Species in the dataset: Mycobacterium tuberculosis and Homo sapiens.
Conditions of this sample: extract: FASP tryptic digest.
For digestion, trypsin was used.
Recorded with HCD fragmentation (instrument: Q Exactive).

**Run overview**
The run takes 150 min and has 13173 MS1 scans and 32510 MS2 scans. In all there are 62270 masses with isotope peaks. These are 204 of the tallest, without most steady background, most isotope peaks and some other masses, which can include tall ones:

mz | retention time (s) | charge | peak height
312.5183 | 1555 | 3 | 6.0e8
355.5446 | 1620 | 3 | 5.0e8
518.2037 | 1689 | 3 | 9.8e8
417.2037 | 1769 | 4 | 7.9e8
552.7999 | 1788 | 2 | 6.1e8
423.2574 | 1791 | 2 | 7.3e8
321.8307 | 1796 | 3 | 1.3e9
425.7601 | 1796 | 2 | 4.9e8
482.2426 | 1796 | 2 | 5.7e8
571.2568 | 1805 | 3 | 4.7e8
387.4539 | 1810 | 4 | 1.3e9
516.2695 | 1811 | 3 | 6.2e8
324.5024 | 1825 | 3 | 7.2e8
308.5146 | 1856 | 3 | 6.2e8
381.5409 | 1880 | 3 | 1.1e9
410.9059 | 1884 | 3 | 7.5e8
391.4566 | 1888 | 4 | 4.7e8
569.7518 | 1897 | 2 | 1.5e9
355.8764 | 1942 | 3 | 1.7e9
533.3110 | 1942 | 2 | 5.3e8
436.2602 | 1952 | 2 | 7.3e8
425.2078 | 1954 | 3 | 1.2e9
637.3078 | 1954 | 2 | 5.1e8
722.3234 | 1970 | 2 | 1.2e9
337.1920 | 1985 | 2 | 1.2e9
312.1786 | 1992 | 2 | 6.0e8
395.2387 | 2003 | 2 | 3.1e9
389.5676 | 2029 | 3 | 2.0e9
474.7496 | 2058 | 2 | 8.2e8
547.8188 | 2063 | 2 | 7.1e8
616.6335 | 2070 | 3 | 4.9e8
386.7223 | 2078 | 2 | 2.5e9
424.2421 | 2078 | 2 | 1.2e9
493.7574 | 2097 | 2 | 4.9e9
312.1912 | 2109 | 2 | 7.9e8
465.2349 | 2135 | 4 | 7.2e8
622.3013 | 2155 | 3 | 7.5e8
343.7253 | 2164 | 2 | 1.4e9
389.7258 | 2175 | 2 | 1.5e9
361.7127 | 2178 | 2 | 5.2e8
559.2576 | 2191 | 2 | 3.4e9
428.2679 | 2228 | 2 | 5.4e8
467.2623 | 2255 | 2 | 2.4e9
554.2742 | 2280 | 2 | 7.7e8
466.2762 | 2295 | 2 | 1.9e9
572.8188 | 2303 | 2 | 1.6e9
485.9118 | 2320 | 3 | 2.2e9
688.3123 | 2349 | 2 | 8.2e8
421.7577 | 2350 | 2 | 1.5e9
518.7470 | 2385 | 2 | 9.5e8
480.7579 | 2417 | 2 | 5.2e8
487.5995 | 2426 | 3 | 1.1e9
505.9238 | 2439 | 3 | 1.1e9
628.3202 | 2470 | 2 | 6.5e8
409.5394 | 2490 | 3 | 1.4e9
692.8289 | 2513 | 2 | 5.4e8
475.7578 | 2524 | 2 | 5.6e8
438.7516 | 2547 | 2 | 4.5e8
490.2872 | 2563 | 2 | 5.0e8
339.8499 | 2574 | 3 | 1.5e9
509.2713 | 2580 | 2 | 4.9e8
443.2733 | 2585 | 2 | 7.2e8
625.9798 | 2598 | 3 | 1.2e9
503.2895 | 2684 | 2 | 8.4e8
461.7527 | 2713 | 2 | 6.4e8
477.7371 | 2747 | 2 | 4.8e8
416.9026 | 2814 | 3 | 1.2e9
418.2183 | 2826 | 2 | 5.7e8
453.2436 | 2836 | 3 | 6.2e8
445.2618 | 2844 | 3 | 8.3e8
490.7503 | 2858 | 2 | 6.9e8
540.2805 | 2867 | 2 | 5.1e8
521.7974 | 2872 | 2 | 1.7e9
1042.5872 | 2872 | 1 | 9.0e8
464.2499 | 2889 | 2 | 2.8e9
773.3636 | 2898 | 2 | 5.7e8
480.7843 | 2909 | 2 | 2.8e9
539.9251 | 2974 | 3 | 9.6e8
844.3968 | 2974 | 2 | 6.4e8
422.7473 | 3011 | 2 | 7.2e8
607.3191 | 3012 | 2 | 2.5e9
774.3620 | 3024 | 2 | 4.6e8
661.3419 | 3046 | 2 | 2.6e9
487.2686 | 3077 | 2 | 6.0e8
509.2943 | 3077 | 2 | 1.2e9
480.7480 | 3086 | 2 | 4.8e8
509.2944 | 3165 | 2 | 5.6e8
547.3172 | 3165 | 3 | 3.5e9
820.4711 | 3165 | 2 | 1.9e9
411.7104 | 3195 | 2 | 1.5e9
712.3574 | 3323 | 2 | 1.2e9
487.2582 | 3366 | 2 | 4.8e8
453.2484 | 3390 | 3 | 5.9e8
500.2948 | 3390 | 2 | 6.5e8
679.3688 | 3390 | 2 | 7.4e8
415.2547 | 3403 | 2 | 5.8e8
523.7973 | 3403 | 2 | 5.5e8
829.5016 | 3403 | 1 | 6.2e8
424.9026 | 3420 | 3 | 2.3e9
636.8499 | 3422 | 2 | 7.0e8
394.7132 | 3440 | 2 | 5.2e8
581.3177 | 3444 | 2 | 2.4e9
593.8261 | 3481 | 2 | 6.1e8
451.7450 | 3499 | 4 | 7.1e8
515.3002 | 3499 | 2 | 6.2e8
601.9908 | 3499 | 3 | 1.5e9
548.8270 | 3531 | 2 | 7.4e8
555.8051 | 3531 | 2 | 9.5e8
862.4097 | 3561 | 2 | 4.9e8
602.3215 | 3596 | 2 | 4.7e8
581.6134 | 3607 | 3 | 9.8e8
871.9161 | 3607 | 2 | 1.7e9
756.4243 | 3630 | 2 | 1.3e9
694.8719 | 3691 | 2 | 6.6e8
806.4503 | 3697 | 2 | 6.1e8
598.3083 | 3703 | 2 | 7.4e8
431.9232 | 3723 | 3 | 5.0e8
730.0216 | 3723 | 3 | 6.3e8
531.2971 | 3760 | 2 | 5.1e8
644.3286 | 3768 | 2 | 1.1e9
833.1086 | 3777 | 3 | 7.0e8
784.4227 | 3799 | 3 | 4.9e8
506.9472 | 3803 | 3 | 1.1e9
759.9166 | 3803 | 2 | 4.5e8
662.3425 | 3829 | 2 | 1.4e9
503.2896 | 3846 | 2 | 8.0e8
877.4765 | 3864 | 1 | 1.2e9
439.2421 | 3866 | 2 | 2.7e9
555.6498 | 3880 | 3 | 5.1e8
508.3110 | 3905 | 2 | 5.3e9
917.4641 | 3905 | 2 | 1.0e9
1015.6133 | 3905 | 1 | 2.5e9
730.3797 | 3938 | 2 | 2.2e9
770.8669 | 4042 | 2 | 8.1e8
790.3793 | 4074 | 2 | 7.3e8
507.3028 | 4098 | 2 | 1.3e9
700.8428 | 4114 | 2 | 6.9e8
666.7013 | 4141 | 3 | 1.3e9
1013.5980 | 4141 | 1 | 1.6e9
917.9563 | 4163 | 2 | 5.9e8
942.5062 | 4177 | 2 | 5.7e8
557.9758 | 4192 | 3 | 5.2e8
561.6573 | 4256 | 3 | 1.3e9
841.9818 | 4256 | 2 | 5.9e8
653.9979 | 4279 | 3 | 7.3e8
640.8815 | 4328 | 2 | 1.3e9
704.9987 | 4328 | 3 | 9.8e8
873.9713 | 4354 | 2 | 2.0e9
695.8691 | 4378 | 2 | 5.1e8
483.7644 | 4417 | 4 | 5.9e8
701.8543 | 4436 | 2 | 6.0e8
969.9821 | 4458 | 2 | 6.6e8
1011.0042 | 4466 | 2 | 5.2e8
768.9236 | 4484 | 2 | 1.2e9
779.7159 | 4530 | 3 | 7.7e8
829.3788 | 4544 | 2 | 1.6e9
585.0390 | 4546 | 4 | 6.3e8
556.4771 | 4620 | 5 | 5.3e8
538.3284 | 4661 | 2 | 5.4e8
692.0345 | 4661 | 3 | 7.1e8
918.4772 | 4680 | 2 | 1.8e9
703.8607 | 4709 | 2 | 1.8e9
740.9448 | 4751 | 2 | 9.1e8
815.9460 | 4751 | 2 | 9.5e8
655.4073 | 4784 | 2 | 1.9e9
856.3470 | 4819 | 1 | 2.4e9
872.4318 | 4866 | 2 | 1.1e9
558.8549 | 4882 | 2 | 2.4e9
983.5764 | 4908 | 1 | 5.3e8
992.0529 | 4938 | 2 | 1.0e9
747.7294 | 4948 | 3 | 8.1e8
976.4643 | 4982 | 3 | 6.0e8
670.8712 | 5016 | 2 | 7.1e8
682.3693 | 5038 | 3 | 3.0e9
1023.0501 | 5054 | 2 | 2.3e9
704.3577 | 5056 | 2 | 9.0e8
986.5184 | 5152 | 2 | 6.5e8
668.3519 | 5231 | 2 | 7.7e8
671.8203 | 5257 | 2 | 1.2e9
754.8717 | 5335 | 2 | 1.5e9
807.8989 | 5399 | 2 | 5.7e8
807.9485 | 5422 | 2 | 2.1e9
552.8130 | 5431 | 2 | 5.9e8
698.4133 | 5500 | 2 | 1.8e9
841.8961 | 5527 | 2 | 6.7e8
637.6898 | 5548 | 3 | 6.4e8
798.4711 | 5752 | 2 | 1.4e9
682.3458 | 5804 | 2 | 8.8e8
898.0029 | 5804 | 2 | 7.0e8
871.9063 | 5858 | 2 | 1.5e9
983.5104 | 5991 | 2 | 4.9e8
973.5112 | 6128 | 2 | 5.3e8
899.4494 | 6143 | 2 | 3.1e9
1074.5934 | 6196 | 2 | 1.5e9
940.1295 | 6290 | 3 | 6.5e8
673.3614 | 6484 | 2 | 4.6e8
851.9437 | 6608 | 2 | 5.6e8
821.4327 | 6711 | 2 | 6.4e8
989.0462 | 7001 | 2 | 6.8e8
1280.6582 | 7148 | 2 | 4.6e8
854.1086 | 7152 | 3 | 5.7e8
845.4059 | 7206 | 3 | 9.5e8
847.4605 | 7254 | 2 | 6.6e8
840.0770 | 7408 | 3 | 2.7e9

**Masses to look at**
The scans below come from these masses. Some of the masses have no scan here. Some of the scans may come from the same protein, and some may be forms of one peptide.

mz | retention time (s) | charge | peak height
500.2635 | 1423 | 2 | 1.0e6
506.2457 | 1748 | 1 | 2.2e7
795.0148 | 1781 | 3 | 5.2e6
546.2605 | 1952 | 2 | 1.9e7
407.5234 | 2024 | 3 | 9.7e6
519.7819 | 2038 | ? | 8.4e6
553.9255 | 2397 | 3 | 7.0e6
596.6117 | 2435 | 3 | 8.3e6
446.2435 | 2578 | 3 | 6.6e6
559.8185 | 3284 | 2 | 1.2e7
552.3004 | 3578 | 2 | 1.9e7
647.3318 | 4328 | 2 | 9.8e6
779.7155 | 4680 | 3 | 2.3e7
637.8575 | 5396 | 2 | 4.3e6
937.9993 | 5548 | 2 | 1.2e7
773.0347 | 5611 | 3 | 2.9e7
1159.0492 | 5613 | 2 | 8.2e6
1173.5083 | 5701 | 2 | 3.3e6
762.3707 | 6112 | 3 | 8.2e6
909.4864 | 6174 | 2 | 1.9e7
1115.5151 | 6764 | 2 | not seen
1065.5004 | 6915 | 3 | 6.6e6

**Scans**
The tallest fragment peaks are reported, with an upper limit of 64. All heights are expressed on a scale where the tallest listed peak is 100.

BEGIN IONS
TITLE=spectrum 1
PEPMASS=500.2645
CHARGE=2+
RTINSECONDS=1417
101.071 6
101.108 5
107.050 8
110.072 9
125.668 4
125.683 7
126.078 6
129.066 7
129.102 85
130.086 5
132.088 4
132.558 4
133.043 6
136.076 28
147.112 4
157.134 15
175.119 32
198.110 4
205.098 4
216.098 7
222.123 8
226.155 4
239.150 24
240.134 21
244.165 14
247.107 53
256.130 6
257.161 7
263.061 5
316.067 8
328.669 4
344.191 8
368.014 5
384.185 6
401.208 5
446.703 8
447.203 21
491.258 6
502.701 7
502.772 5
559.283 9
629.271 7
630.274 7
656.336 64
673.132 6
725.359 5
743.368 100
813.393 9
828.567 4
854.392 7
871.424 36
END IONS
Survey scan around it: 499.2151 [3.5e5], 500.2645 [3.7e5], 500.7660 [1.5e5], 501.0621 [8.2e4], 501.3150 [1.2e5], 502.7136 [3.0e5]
Likeliest peptide: KQSPASPER
P(correct): 99%
Peak annotations:
- imm(Q), 101.071
- a1, 101.108
- y1, 175.119
- int(QS), 216.098
- b2-H2O, 239.150
- b2-NH3, 240.134
- int(SPA), 256.130
- b2, 257.161
- y6++, 328.669
- b3, 344.191
- y3-NH3, 384.185
- y3, 401.208
- p-H2O++, 491.258
- y5, 559.283
- y6, 656.336
- y7-H2O, 725.359
- y7, 743.368
- y8-NH3, 854.392
- y8, 871.424

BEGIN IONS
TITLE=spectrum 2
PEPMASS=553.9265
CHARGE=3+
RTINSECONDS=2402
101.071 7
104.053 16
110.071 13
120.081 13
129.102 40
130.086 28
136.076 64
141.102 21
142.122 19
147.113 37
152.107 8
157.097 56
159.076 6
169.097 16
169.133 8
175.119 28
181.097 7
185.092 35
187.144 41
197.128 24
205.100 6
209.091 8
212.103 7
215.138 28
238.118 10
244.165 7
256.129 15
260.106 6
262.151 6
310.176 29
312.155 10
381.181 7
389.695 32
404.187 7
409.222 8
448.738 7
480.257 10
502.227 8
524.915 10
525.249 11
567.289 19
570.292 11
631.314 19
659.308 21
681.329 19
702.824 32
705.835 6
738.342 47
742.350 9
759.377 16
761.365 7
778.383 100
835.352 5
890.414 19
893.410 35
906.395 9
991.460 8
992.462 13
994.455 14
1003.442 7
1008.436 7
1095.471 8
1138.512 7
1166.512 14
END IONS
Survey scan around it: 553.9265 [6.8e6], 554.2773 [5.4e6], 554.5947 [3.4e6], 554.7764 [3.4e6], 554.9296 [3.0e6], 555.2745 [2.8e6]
Likeliest peptide: SPASPERDYSPYYK
P(correct): 99%
Peak annotations:
- y1-H2O, 129.102
- y1-NH3, 130.086
- imm(Y), 136.076
- y1, 147.113
- a2, 157.097
- b2, 185.092
- b3-H2O, 238.118
- b3, 256.129
- y2, 310.176
- b9++, 502.227
- y13+++, 524.915
- y13+++ M+1, 525.249
- y4, 570.292
- y10++, 659.308
- y11++, 702.824
- y12++, 738.342
- b9, 1003.442

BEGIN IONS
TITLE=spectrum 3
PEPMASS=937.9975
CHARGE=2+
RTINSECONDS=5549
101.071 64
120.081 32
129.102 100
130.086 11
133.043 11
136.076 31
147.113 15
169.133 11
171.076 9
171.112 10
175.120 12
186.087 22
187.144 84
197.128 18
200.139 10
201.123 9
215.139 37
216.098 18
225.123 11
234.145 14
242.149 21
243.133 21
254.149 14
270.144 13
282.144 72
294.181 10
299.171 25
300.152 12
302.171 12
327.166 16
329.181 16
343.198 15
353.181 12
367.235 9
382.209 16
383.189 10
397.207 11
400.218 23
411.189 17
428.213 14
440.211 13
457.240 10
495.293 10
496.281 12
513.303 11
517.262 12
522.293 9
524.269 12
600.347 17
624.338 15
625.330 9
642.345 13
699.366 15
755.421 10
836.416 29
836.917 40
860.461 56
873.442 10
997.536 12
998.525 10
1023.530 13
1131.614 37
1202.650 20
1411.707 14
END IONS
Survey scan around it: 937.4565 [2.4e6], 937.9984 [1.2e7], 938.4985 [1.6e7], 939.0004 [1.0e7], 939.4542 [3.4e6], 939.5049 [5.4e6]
Likeliest peptide: TLQGLEIE[+57.0215]LQSQLSMK
P(correct): 20%
Close rivals: TLQGLEIELQSQLSM[+57.0215]K [10%]; TIQGLEIE[+57.0215]LQSQLSMK [5%]
Peak annotations (first sequence):
- imm(Q), 101.071
- y1-H2O, 129.102
- y1-NH3, 130.086
- y1, 147.113
- a2, 187.144
- b2-H2O, 197.128
- b2, 215.139
- int(LQG), 299.171
- int(LQS), 329.181
- b3, 343.198
- b4-H2O, 382.209
- b4-NH3, 383.189
- b4, 400.218
- int(E[+57.0215]LQ), 428.213
- int(LQSQ), 457.240
- b5-H2O, 495.293
- b5, 513.303
- b6-H2O, 624.338
- b6, 642.345

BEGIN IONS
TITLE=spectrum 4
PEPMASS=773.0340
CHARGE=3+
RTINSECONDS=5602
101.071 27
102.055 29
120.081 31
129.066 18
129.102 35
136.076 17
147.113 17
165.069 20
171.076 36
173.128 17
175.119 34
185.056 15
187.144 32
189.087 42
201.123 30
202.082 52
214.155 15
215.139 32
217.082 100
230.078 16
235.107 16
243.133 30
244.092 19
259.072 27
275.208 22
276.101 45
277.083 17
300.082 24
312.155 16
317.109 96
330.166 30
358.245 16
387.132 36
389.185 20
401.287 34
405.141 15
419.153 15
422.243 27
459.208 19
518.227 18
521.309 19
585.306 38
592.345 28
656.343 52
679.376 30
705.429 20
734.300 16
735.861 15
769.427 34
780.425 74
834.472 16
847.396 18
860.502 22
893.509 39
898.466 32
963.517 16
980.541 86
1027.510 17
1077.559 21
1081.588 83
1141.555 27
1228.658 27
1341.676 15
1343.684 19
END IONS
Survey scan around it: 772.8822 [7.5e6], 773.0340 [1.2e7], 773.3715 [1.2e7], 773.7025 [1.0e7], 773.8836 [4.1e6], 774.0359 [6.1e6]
Likeliest peptide: TDLEM[+15.9949]QIESLNEELAYM[+15.9949]KK
P(correct): 99%
Peak annotations:
- imm(Q), 101.071
- imm(E), 102.055
- y1-H2O, 129.102
- imm(Y), 136.076
- y1, 147.113
- a2, 189.087
- b2, 217.082
- y2, 275.208
- b3-H2O, 312.155
- b3, 330.166
- y3-CH4SO, 358.245
- int(EM[+15.9949]Q-H2O), 387.132
- int(M[+15.9949]QI), 389.185
- int(EM[+15.9949]Q), 405.141
- y3, 422.243
- b4, 459.208
- int(LEM[+15.9949]Q), 518.227
- y4-CH4SO, 521.309
- y4, 585.306
- y5-CH4SO, 592.345
- y5, 656.343
- y6-CH4SO, 705.429
- b6, 734.300
- y12++, 735.861
- y6, 769.427
- y7-CH4SO, 834.472
- y7, 898.466
- y8-CH4SO, 963.517
- y8, 1027.510
- y9-CH4SO, 1077.559
- y9, 1141.555
- y11, 1341.676

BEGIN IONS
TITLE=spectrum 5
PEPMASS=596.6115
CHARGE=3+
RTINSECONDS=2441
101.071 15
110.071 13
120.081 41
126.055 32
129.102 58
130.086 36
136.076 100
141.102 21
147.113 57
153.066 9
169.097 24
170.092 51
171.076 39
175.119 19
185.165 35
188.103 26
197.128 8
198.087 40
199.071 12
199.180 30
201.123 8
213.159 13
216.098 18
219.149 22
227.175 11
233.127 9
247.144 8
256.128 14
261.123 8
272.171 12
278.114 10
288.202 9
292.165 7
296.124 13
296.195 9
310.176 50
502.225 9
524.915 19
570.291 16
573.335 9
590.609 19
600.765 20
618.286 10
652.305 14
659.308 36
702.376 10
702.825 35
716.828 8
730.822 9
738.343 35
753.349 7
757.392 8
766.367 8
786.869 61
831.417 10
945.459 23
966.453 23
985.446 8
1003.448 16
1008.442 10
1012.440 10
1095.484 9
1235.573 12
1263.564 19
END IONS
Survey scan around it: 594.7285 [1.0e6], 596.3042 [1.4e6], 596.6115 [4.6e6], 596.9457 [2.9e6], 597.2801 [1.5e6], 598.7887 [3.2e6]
Relative to scan 2, this peptide measures about 128.05 Da heavier. The peaks in common include that scan's y1, y2, y4, y10++, y11++, y12++ and y13+++.
Likeliest peptide: QSPASPERDYSPYYK
P(correct): 99%
Peak annotations:
- a1, 101.071
- y1-H2O, 129.102
- y1-NH3, 130.086
- imm(Y), 136.076
- int(PA-CO), 141.102
- y1, 147.113
- int(PA), 169.097
- a2, 188.103
- b2-H2O, 198.087
- b2-NH3, 199.071
- b2, 216.098
- int(PY-CO), 233.127
- int(SPA), 256.128
- int(PY), 261.123
- y2-H2O, 292.165
- b3-NH3, 296.124
- y2, 310.176
- y13+++, 524.915
- y4, 570.291
- p-H2O+++, 590.609
- b11-H2O++, 600.765
- y10++, 659.308
- y11++, 702.825
- b13-H2O++, 730.822
- y12++, 738.343
- y13++, 786.869

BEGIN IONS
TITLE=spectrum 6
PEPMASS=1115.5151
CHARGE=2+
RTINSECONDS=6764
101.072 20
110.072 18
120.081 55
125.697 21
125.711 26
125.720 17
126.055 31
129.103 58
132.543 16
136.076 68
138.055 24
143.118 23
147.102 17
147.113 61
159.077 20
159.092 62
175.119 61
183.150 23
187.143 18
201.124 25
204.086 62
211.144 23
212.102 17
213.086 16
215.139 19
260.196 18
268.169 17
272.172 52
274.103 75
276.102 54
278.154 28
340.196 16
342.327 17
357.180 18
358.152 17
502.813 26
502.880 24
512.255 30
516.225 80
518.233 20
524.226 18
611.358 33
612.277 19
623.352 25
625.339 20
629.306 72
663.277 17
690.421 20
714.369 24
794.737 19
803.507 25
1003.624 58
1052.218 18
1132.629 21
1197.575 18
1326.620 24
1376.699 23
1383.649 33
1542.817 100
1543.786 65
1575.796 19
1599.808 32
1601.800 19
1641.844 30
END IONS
Likeliest peptide: [+57.0215]-TDLEM[+15.9949]QIESLNEELAYMK
P(correct): 85%
Peak annotations:
- imm(Q), 101.072
- y1-H2O, 129.103
- imm(Y), 136.076
- y1, 147.113
- b1, 159.077
- b2, 274.103
- y2, 278.154
- int(LNE), 357.180
- y4, 512.255
- b4, 516.225
- int(LEM[+15.9949]Q), 518.233
- y5, 625.339
- b5, 663.277
- y10, 1197.575
- y11, 1326.620

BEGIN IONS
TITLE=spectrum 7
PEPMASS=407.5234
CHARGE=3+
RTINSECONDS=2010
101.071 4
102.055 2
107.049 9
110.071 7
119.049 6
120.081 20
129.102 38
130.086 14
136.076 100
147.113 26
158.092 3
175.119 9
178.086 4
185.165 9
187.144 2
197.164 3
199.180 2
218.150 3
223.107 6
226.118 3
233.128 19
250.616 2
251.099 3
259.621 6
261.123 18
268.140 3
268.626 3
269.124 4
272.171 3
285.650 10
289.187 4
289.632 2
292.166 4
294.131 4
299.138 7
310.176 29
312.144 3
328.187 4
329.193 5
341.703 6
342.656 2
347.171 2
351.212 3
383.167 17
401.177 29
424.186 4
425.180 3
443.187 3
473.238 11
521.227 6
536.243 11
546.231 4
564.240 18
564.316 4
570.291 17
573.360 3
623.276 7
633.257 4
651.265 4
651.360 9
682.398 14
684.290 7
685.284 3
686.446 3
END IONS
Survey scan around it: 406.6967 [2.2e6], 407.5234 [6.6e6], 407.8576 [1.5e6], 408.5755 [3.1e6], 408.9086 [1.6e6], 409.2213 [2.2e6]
Relative to scan 2, the neutral mass is about 439.21 Da lighter. Shared peaks include scan 2's y1, y2 and y4. Moved by the same mass: scan 2's b9 to 564.240 (b4 here).
Likeliest peptide: ERDYSPYYK
P(correct): 99%
Peak annotations:
- a1, 102.055
- y1-H2O, 129.102
- y1-NH3, 130.086
- imm(Y), 136.076
- y1, 147.113
- int(PY-CO), 233.128
- int(PY), 261.123
- b2-H2O, 268.140
- b2-NH3, 269.124
- y4++, 285.650
- y2-H2O, 292.166
- y2, 310.176
- b3-H2O, 383.167
- b3, 401.177
- int(PYY), 424.186
- y3, 473.238
- a4, 536.243
- b4-H2O, 546.231
- b4, 564.240
- y4, 570.291
- b5-H2O, 633.257

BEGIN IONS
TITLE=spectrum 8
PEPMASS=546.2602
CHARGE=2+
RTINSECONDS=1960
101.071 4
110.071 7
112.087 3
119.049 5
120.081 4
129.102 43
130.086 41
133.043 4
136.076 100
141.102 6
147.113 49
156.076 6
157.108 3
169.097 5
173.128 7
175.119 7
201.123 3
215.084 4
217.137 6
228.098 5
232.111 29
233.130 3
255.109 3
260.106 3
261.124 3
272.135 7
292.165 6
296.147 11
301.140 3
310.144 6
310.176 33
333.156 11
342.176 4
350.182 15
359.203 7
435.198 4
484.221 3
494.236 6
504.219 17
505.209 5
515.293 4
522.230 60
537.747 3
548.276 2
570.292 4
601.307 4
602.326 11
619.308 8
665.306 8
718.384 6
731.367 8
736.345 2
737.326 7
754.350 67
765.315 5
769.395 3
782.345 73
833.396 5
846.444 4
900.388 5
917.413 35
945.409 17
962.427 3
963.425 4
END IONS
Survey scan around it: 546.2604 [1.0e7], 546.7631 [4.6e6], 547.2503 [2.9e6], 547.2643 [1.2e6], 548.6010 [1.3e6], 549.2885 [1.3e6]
Compared with scan 7, this peptide measures about 129.04 Da lighter. The peaks in common include that scan's y1, y2 and y4. Shifted by that mass: that scan's b3 to 272.135 (b2 here), b4 to 435.198 (b3 here).
Likeliest peptide: RDYSPYYK
P(correct): 99%
Peak annotations:
- imm(R-NH3), 112.087
- y1-H2O, 129.102
- y1-NH3, 130.086
- imm(Y), 136.076
- y1, 147.113
- int(PY-CO), 233.130
- b2-NH3, 255.109
- int(PY), 261.124
- b2, 272.135
- y2-H2O, 292.165
- b5-H2O++, 301.140
- b5++, 310.144
- y2, 310.176
- b3, 435.198
- a4, 494.236
- b4-H2O, 504.219
- b4-NH3, 505.209
- b4, 522.230
- p-NH3++, 537.747
- y4, 570.292
- a6, 754.350
- b6-NH3, 765.315
- b6, 782.345
- a7, 917.413
- b7, 945.409

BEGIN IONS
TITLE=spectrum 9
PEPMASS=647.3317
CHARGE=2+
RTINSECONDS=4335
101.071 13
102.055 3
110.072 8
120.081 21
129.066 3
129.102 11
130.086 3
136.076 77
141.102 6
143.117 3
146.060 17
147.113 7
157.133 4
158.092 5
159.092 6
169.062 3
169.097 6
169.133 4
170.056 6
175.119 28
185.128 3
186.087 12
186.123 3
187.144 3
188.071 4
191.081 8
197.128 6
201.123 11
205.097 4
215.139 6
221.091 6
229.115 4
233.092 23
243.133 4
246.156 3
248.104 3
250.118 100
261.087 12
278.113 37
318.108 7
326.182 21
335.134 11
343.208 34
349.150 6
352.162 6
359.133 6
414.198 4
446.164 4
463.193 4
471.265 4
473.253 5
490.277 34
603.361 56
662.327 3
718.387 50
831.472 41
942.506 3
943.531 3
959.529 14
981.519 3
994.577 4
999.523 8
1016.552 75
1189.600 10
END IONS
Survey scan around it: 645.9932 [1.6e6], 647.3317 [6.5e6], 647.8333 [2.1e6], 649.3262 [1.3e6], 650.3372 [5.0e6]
Likeliest peptide: NYGQLDIFPAR
P(correct): 99%
Peak annotations:
- imm(Q), 101.071
- imm(F), 120.081
- imm(Y), 136.076
- int(PA-CO), 141.102
- y1-NH3, 158.092
- int(PA), 169.097
- y1, 175.119
- int(GQ), 186.087
- int(YG), 221.091
- y2, 246.156
- a2, 250.118
- b2-NH3, 261.087
- b2, 278.113
- b3-NH3, 318.108
- y3-NH3, 326.182
- b3, 335.134
- y3, 343.208
- int(YGQ), 349.150
- int(GQLD), 414.198
- b4-NH3, 446.164
- b4, 463.193
- y8-H2O++, 471.265
- y4-NH3, 473.253
- y4, 490.277
- y5, 603.361
- y6, 718.387
- y7, 831.472
- y8-NH3, 942.506
- y8, 959.529
- y9-NH3, 999.523
- y9, 1016.552

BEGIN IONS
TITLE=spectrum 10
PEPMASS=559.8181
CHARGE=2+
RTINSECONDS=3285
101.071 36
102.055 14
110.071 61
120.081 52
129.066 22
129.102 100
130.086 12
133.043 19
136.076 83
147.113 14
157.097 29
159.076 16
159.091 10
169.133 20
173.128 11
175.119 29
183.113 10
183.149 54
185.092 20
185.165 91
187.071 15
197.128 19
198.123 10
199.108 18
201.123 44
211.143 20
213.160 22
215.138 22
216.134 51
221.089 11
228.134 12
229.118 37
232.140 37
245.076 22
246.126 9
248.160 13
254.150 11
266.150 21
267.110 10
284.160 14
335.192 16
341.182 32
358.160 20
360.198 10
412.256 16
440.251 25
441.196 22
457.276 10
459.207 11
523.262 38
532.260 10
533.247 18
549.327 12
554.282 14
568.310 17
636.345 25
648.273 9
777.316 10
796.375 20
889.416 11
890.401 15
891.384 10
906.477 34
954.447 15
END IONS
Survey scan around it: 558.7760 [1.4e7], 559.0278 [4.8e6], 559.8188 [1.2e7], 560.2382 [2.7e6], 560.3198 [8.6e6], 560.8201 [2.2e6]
Likeliest peptide: VLDELTLSKT
P(correct): 55%
Peak annotations:
- y1-H2O, 102.055
- a2, 185.165
- b2, 213.160
- y2, 248.160
- y3, 335.192
- y5, 549.327
- y8, 906.477

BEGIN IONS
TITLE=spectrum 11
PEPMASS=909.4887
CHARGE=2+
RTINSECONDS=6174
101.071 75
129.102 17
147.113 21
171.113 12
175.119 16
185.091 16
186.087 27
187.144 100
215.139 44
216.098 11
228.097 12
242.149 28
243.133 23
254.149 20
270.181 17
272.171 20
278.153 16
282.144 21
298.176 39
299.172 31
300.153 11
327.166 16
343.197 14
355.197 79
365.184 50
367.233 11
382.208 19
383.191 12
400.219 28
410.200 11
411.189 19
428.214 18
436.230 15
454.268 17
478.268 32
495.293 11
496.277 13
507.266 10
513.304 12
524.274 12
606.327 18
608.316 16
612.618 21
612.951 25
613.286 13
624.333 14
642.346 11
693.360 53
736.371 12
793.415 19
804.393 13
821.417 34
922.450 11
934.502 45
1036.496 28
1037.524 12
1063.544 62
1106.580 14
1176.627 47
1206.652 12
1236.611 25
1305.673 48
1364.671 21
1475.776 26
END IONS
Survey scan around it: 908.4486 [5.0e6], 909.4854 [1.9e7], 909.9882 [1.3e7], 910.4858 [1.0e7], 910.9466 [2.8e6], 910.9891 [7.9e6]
Likeliest peptide: TLQGLEIELQSQLSMK
P(correct): 50%
Close rivals: TIQGLEIELQSQLSMK [50%]
Peak annotations (first sequence):
- imm(Q), 101.071
- y1-H2O, 129.102
- y1, 147.113
- int(GL), 171.113
- int(QG), 186.087
- a2, 187.144
- b2, 215.139
- int(QS), 216.098
- int(LQ), 242.149
- int(LE), 243.133
- y2, 278.153
- int(GLE-H2O), 282.144
- int(LQG), 299.172
- int(GLE), 300.153
- b3, 343.197
- y3, 365.184
- b4-H2O, 382.208
- b4-NH3, 383.191
- b4, 400.219
- int(QGLE), 428.214
- y4, 478.268
- b5-H2O, 495.293
- b5-NH3, 496.277
- b5, 513.304
- y5, 606.327
- b6-H2O, 624.333
- b6, 642.346
- y6, 693.360
- y14-H2O++, 793.415
- y7-NH3, 804.393
- y7, 821.417
- y8, 934.502
- y9, 1063.544
- y10, 1176.627
- y11, 1305.673
- y13, 1475.776

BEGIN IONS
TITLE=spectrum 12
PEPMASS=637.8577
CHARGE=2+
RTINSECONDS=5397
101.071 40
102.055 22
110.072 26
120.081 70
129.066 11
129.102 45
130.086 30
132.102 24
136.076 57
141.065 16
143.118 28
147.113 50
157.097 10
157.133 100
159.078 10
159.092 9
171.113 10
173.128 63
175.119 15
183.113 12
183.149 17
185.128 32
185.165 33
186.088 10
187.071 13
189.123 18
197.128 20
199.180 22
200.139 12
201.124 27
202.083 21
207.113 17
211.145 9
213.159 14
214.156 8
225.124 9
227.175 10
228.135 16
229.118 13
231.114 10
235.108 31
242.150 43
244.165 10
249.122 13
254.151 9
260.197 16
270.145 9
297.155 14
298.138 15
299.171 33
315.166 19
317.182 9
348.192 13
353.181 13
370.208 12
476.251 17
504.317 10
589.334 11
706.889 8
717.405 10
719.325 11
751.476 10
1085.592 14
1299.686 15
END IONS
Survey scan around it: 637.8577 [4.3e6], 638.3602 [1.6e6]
Likeliest peptide: YALQLQQIQGL
P(correct): 98%
Peak annotations:
- imm(Q), 101.071
- y1, 132.102
- imm(Y), 136.076
- y2-H2O, 171.113
- y2, 189.123
- a2, 207.113
- b2, 235.108
- y3-H2O, 299.171
- y3, 317.182
- b3, 348.192
- b4, 476.251
- b5, 589.334

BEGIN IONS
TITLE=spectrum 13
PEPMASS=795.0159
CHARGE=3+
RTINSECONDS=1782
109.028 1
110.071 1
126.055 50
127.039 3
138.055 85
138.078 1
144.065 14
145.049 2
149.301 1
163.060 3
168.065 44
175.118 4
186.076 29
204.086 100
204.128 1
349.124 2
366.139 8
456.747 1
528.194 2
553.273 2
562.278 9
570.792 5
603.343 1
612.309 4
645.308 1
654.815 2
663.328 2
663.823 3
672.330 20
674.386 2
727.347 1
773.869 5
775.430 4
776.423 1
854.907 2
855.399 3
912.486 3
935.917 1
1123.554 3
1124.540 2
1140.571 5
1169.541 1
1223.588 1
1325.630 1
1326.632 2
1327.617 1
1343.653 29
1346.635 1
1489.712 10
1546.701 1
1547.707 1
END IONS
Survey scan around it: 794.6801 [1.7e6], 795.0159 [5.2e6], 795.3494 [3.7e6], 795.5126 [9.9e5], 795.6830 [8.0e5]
Likeliest peptide: NN[+1241.4545]HTASILDR at M+1
P(correct): 90%
Peak annotations:
- imm(H), 110.071
- HexNAc fragment oxonium, 138.055
- HexNAc fragment oxonium, 144.065
- HexNAc-2H2O oxonium, 168.065
- y1, 175.118
- HexNAc-H2O oxonium, 186.076
- HexNAc oxonium, 204.086
- b3-NH3, 349.124
- HexHexNAc oxonium, 366.139
- y8++, 456.747
- Hex2HexNAc oxonium, 528.194
- Y0++, 570.792
- y5, 603.343
- Y1++, 672.330
- y6, 674.386
- Y2++, 773.869
- y7, 775.430
- y8, 912.486
- Y4++, 935.917
- Y0, 1140.571
- Y1, 1343.653
- Y1+Fuc, 1489.712

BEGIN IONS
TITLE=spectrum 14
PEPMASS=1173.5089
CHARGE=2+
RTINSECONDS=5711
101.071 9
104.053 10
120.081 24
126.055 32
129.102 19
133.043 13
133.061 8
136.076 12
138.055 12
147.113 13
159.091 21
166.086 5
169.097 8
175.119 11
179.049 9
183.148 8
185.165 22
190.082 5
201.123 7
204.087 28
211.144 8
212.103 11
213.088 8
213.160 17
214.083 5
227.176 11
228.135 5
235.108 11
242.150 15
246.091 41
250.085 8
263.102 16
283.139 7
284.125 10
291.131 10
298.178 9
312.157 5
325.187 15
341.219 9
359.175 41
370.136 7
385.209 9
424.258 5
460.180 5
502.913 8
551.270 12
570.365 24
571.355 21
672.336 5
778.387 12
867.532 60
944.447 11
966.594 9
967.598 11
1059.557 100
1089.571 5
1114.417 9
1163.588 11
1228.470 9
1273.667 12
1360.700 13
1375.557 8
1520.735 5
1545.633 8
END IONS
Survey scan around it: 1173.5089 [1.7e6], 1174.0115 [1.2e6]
Likeliest peptide: IVGDWTEGLFNAC[+57.0215]GC[+57.0215]DKQEF
P(correct): 90%
Peak annotations:
- imm(Q), 101.071
- imm(F), 120.081
- imm(C(cam)), 133.043
- imm(W), 159.091
- y1, 166.086
- a2, 185.165
- b2, 213.160
- b4, 385.209
- b6, 672.336
- y9, 1114.417
- y10, 1228.470
- y11, 1375.557
- y13, 1545.633

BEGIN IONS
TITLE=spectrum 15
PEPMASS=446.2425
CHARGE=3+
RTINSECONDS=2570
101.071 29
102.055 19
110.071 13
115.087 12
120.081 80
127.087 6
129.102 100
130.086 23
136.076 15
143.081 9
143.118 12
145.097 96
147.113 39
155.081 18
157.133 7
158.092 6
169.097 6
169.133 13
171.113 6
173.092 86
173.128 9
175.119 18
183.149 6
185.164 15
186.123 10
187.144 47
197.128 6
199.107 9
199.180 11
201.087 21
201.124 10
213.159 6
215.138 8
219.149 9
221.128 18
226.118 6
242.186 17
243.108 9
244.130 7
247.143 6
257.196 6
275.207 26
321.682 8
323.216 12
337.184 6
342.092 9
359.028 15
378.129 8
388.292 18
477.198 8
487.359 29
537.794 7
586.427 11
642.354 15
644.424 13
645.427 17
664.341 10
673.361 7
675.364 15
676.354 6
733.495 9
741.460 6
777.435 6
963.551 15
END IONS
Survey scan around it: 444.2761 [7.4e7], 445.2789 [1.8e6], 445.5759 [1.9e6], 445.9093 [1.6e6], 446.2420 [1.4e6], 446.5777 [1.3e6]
Likeliest peptide: QGGFLGLSN[+203.0794]IK
P(correct): 35%
Close rivals: TAAENDFVTLKK [25%]; QGGFLGLS[+203.0794]NIK [5%]
Peak annotations (first sequence):
- a1, 101.071
- imm(F), 120.081
- y1-H2O, 129.102
- y1-NH3, 130.086
- y1, 147.113
- a2, 158.092
- y2-H2O, 242.186
- b3, 243.108
- y4, 664.341
- b7, 673.361
- y5, 777.435

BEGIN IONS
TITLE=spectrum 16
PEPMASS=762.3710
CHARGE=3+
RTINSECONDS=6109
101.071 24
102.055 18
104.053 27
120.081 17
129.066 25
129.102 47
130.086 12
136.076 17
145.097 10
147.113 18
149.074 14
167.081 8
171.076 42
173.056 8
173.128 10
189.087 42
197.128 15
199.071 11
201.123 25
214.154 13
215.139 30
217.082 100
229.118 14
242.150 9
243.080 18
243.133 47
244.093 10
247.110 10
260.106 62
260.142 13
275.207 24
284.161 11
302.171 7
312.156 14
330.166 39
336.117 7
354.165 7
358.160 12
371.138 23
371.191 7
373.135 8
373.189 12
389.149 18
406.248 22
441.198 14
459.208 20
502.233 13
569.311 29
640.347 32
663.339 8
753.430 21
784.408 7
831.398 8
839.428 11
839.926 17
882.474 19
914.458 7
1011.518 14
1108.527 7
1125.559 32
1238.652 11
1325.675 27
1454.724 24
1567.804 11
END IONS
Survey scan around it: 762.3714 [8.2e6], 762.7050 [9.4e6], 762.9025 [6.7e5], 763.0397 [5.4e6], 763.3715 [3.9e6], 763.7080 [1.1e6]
Compared with scan 4, this peptide measures about 31.99 Da lighter. The peaks in common include scan 4's b2, b3, b4, y1 and y2.
Likeliest peptide: TDLEMQIESLNEELAYMKK
P(correct): 99%
Peak annotations:
- imm(Q), 101.071
- imm(E), 102.055
- imm(M), 104.053
- y1-H2O, 129.102
- y1-NH3, 130.086
- imm(Y), 136.076
- y1, 147.113
- int(SL-CO), 173.128
- a2, 189.087
- b2-H2O, 199.071
- int(SL), 201.123
- int(QI-CO), 214.154
- int(LE-CO), 215.139
- b2, 217.082
- int(DL), 229.118
- int(QI), 242.150
- int(LE), 243.133
- int(NE), 244.093
- int(MQ), 260.106
- int(MK), 260.142
- y2, 275.207
- a3, 302.171
- b3-H2O, 312.156
- b3, 330.166
- int(DLE), 358.160
- int(EMQ-H2O), 371.138
- int(QIE), 371.191
- int(NEE), 373.135
- int(MQI), 373.189
- int(EMQ), 389.149
- y3, 406.248
- b4-H2O, 441.198
- b4, 459.208
- int(LEMQ), 502.233
- y4, 569.311
- y5, 640.347
- y11++, 663.339
- y6, 753.430
- y13++, 784.408
- b7, 831.398
- y14-H2O++, 839.428
- y14-NH3++, 839.926
- y7, 882.474
- y8, 1011.518
- y9-NH3, 1108.527
- y9, 1125.559
- y10, 1238.652
- y11, 1325.675
- y12, 1454.724
- y13, 1567.804

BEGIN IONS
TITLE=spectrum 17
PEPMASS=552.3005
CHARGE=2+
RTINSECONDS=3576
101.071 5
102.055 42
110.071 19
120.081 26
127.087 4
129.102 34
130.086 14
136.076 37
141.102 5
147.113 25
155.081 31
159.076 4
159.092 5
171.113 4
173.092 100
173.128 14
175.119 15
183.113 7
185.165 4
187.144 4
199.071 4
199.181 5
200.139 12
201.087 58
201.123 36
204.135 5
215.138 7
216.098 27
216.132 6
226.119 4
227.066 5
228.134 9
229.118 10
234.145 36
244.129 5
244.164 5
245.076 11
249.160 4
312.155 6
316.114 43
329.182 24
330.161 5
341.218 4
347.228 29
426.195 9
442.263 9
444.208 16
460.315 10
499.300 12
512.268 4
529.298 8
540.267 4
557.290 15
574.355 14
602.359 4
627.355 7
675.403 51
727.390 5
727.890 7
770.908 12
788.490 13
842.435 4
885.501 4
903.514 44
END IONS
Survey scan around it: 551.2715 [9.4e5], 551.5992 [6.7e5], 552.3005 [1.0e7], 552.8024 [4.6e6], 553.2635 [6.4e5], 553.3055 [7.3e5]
Likeliest peptide: AEDITNILSK
P(correct): 99%
Peak annotations:
- imm(E), 102.055
- y1-H2O, 129.102
- y1-NH3, 130.086
- y1, 147.113
- a2, 173.092
- int(LS-CO), 173.128
- int(LS-H2O), 183.113
- int(IT-CO), 187.144
- int(NI-CO), 200.139
- b2, 201.087
- int(LS), 201.123
- int(IT), 215.138
- int(TN), 216.098
- y2-H2O, 216.132
- int(ED-H2O), 227.066
- int(NI), 228.134
- int(DI), 229.118
- y2, 234.145
- int(ED), 245.076
- b3, 316.114
- int(ITN), 329.182
- int(NIL), 341.218
- y3, 347.228
- int(ITNI), 442.263
- int(DITN), 444.208
- y4, 460.315
- y5, 574.355
- y6, 675.403
- y7, 788.490
- y8-H2O, 885.501
- y8, 903.514

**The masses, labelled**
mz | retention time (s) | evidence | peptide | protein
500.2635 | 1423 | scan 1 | KQSPASPER | KRT13 (or a close relative), a contaminant
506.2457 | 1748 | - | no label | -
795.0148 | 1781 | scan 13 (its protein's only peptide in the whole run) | NN[+1241.4545]HTASILDR at M+1 | CD63 (rests on one peptide)
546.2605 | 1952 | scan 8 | RDYSPYYK | KRT13 (or a close relative), a contaminant
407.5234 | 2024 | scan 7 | ERDYSPYYK | KRT13 (or a close relative), a contaminant
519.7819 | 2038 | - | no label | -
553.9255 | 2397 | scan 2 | SPASPERDYSPYYK | KRT13 (or a close relative), a contaminant
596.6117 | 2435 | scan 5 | QSPASPERDYSPYYK | KRT13 (or a close relative), a contaminant
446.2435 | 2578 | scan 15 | QGGFLGLSN[+203.0794]IK (only a guess) | MUC1, if the peptide is right
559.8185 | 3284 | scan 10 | VLDELTLSKT (uncertain) | KRT13 (or a close relative), a contaminant, if the peptide is right
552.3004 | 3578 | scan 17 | AEDITNILSK | GC
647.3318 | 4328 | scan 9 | NYGQLDIFPAR | MUC1
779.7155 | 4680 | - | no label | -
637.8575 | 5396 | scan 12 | YALQLQQIQGL | KRT13 (or a close relative), a contaminant
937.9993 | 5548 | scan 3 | TLQGLEIE[+57.0215]LQSQLSMK (only a guess) | KRT13 (or a close relative), a contaminant, if the peptide is right
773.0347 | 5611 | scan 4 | TDLEM[+15.9949]QIESLNEELAYM[+15.9949]KK | KRT13 (or a close relative), a contaminant
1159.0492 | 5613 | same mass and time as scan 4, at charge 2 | TDLEM[+15.9949]QIESLNEELAYM[+15.9949]KK | KRT13 (or a close relative), a contaminant
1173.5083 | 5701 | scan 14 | IVGDWTEGLFNAC[+57.0215]GC[+57.0215]DKQEF | CYBB
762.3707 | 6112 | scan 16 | TDLEMQIESLNEELAYMKK | KRT13 (or a close relative), a contaminant
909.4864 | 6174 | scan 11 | TLQGLEIELQSQLSMK (I or L uncertain) | KRT13 (or a close relative), a contaminant
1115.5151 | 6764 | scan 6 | [+57.0215]-TDLEM[+15.9949]QIESLNEELAYMK | KRT13 (or a close relative), a contaminant
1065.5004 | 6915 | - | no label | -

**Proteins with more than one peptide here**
- Scans 1, 2, 4, 5, 6, 7, 8, 11, 12 and 16: 9 peptides of Keratin, type I cytoskeletal 13 (KRT13, P13646), a common contaminant. These scans cover residues 142-157, 223-241, 327-342 and 356-366 of its 458 residues. 3 of the peptides could also come from a close relative. Scans 3 and 10 may belong here too.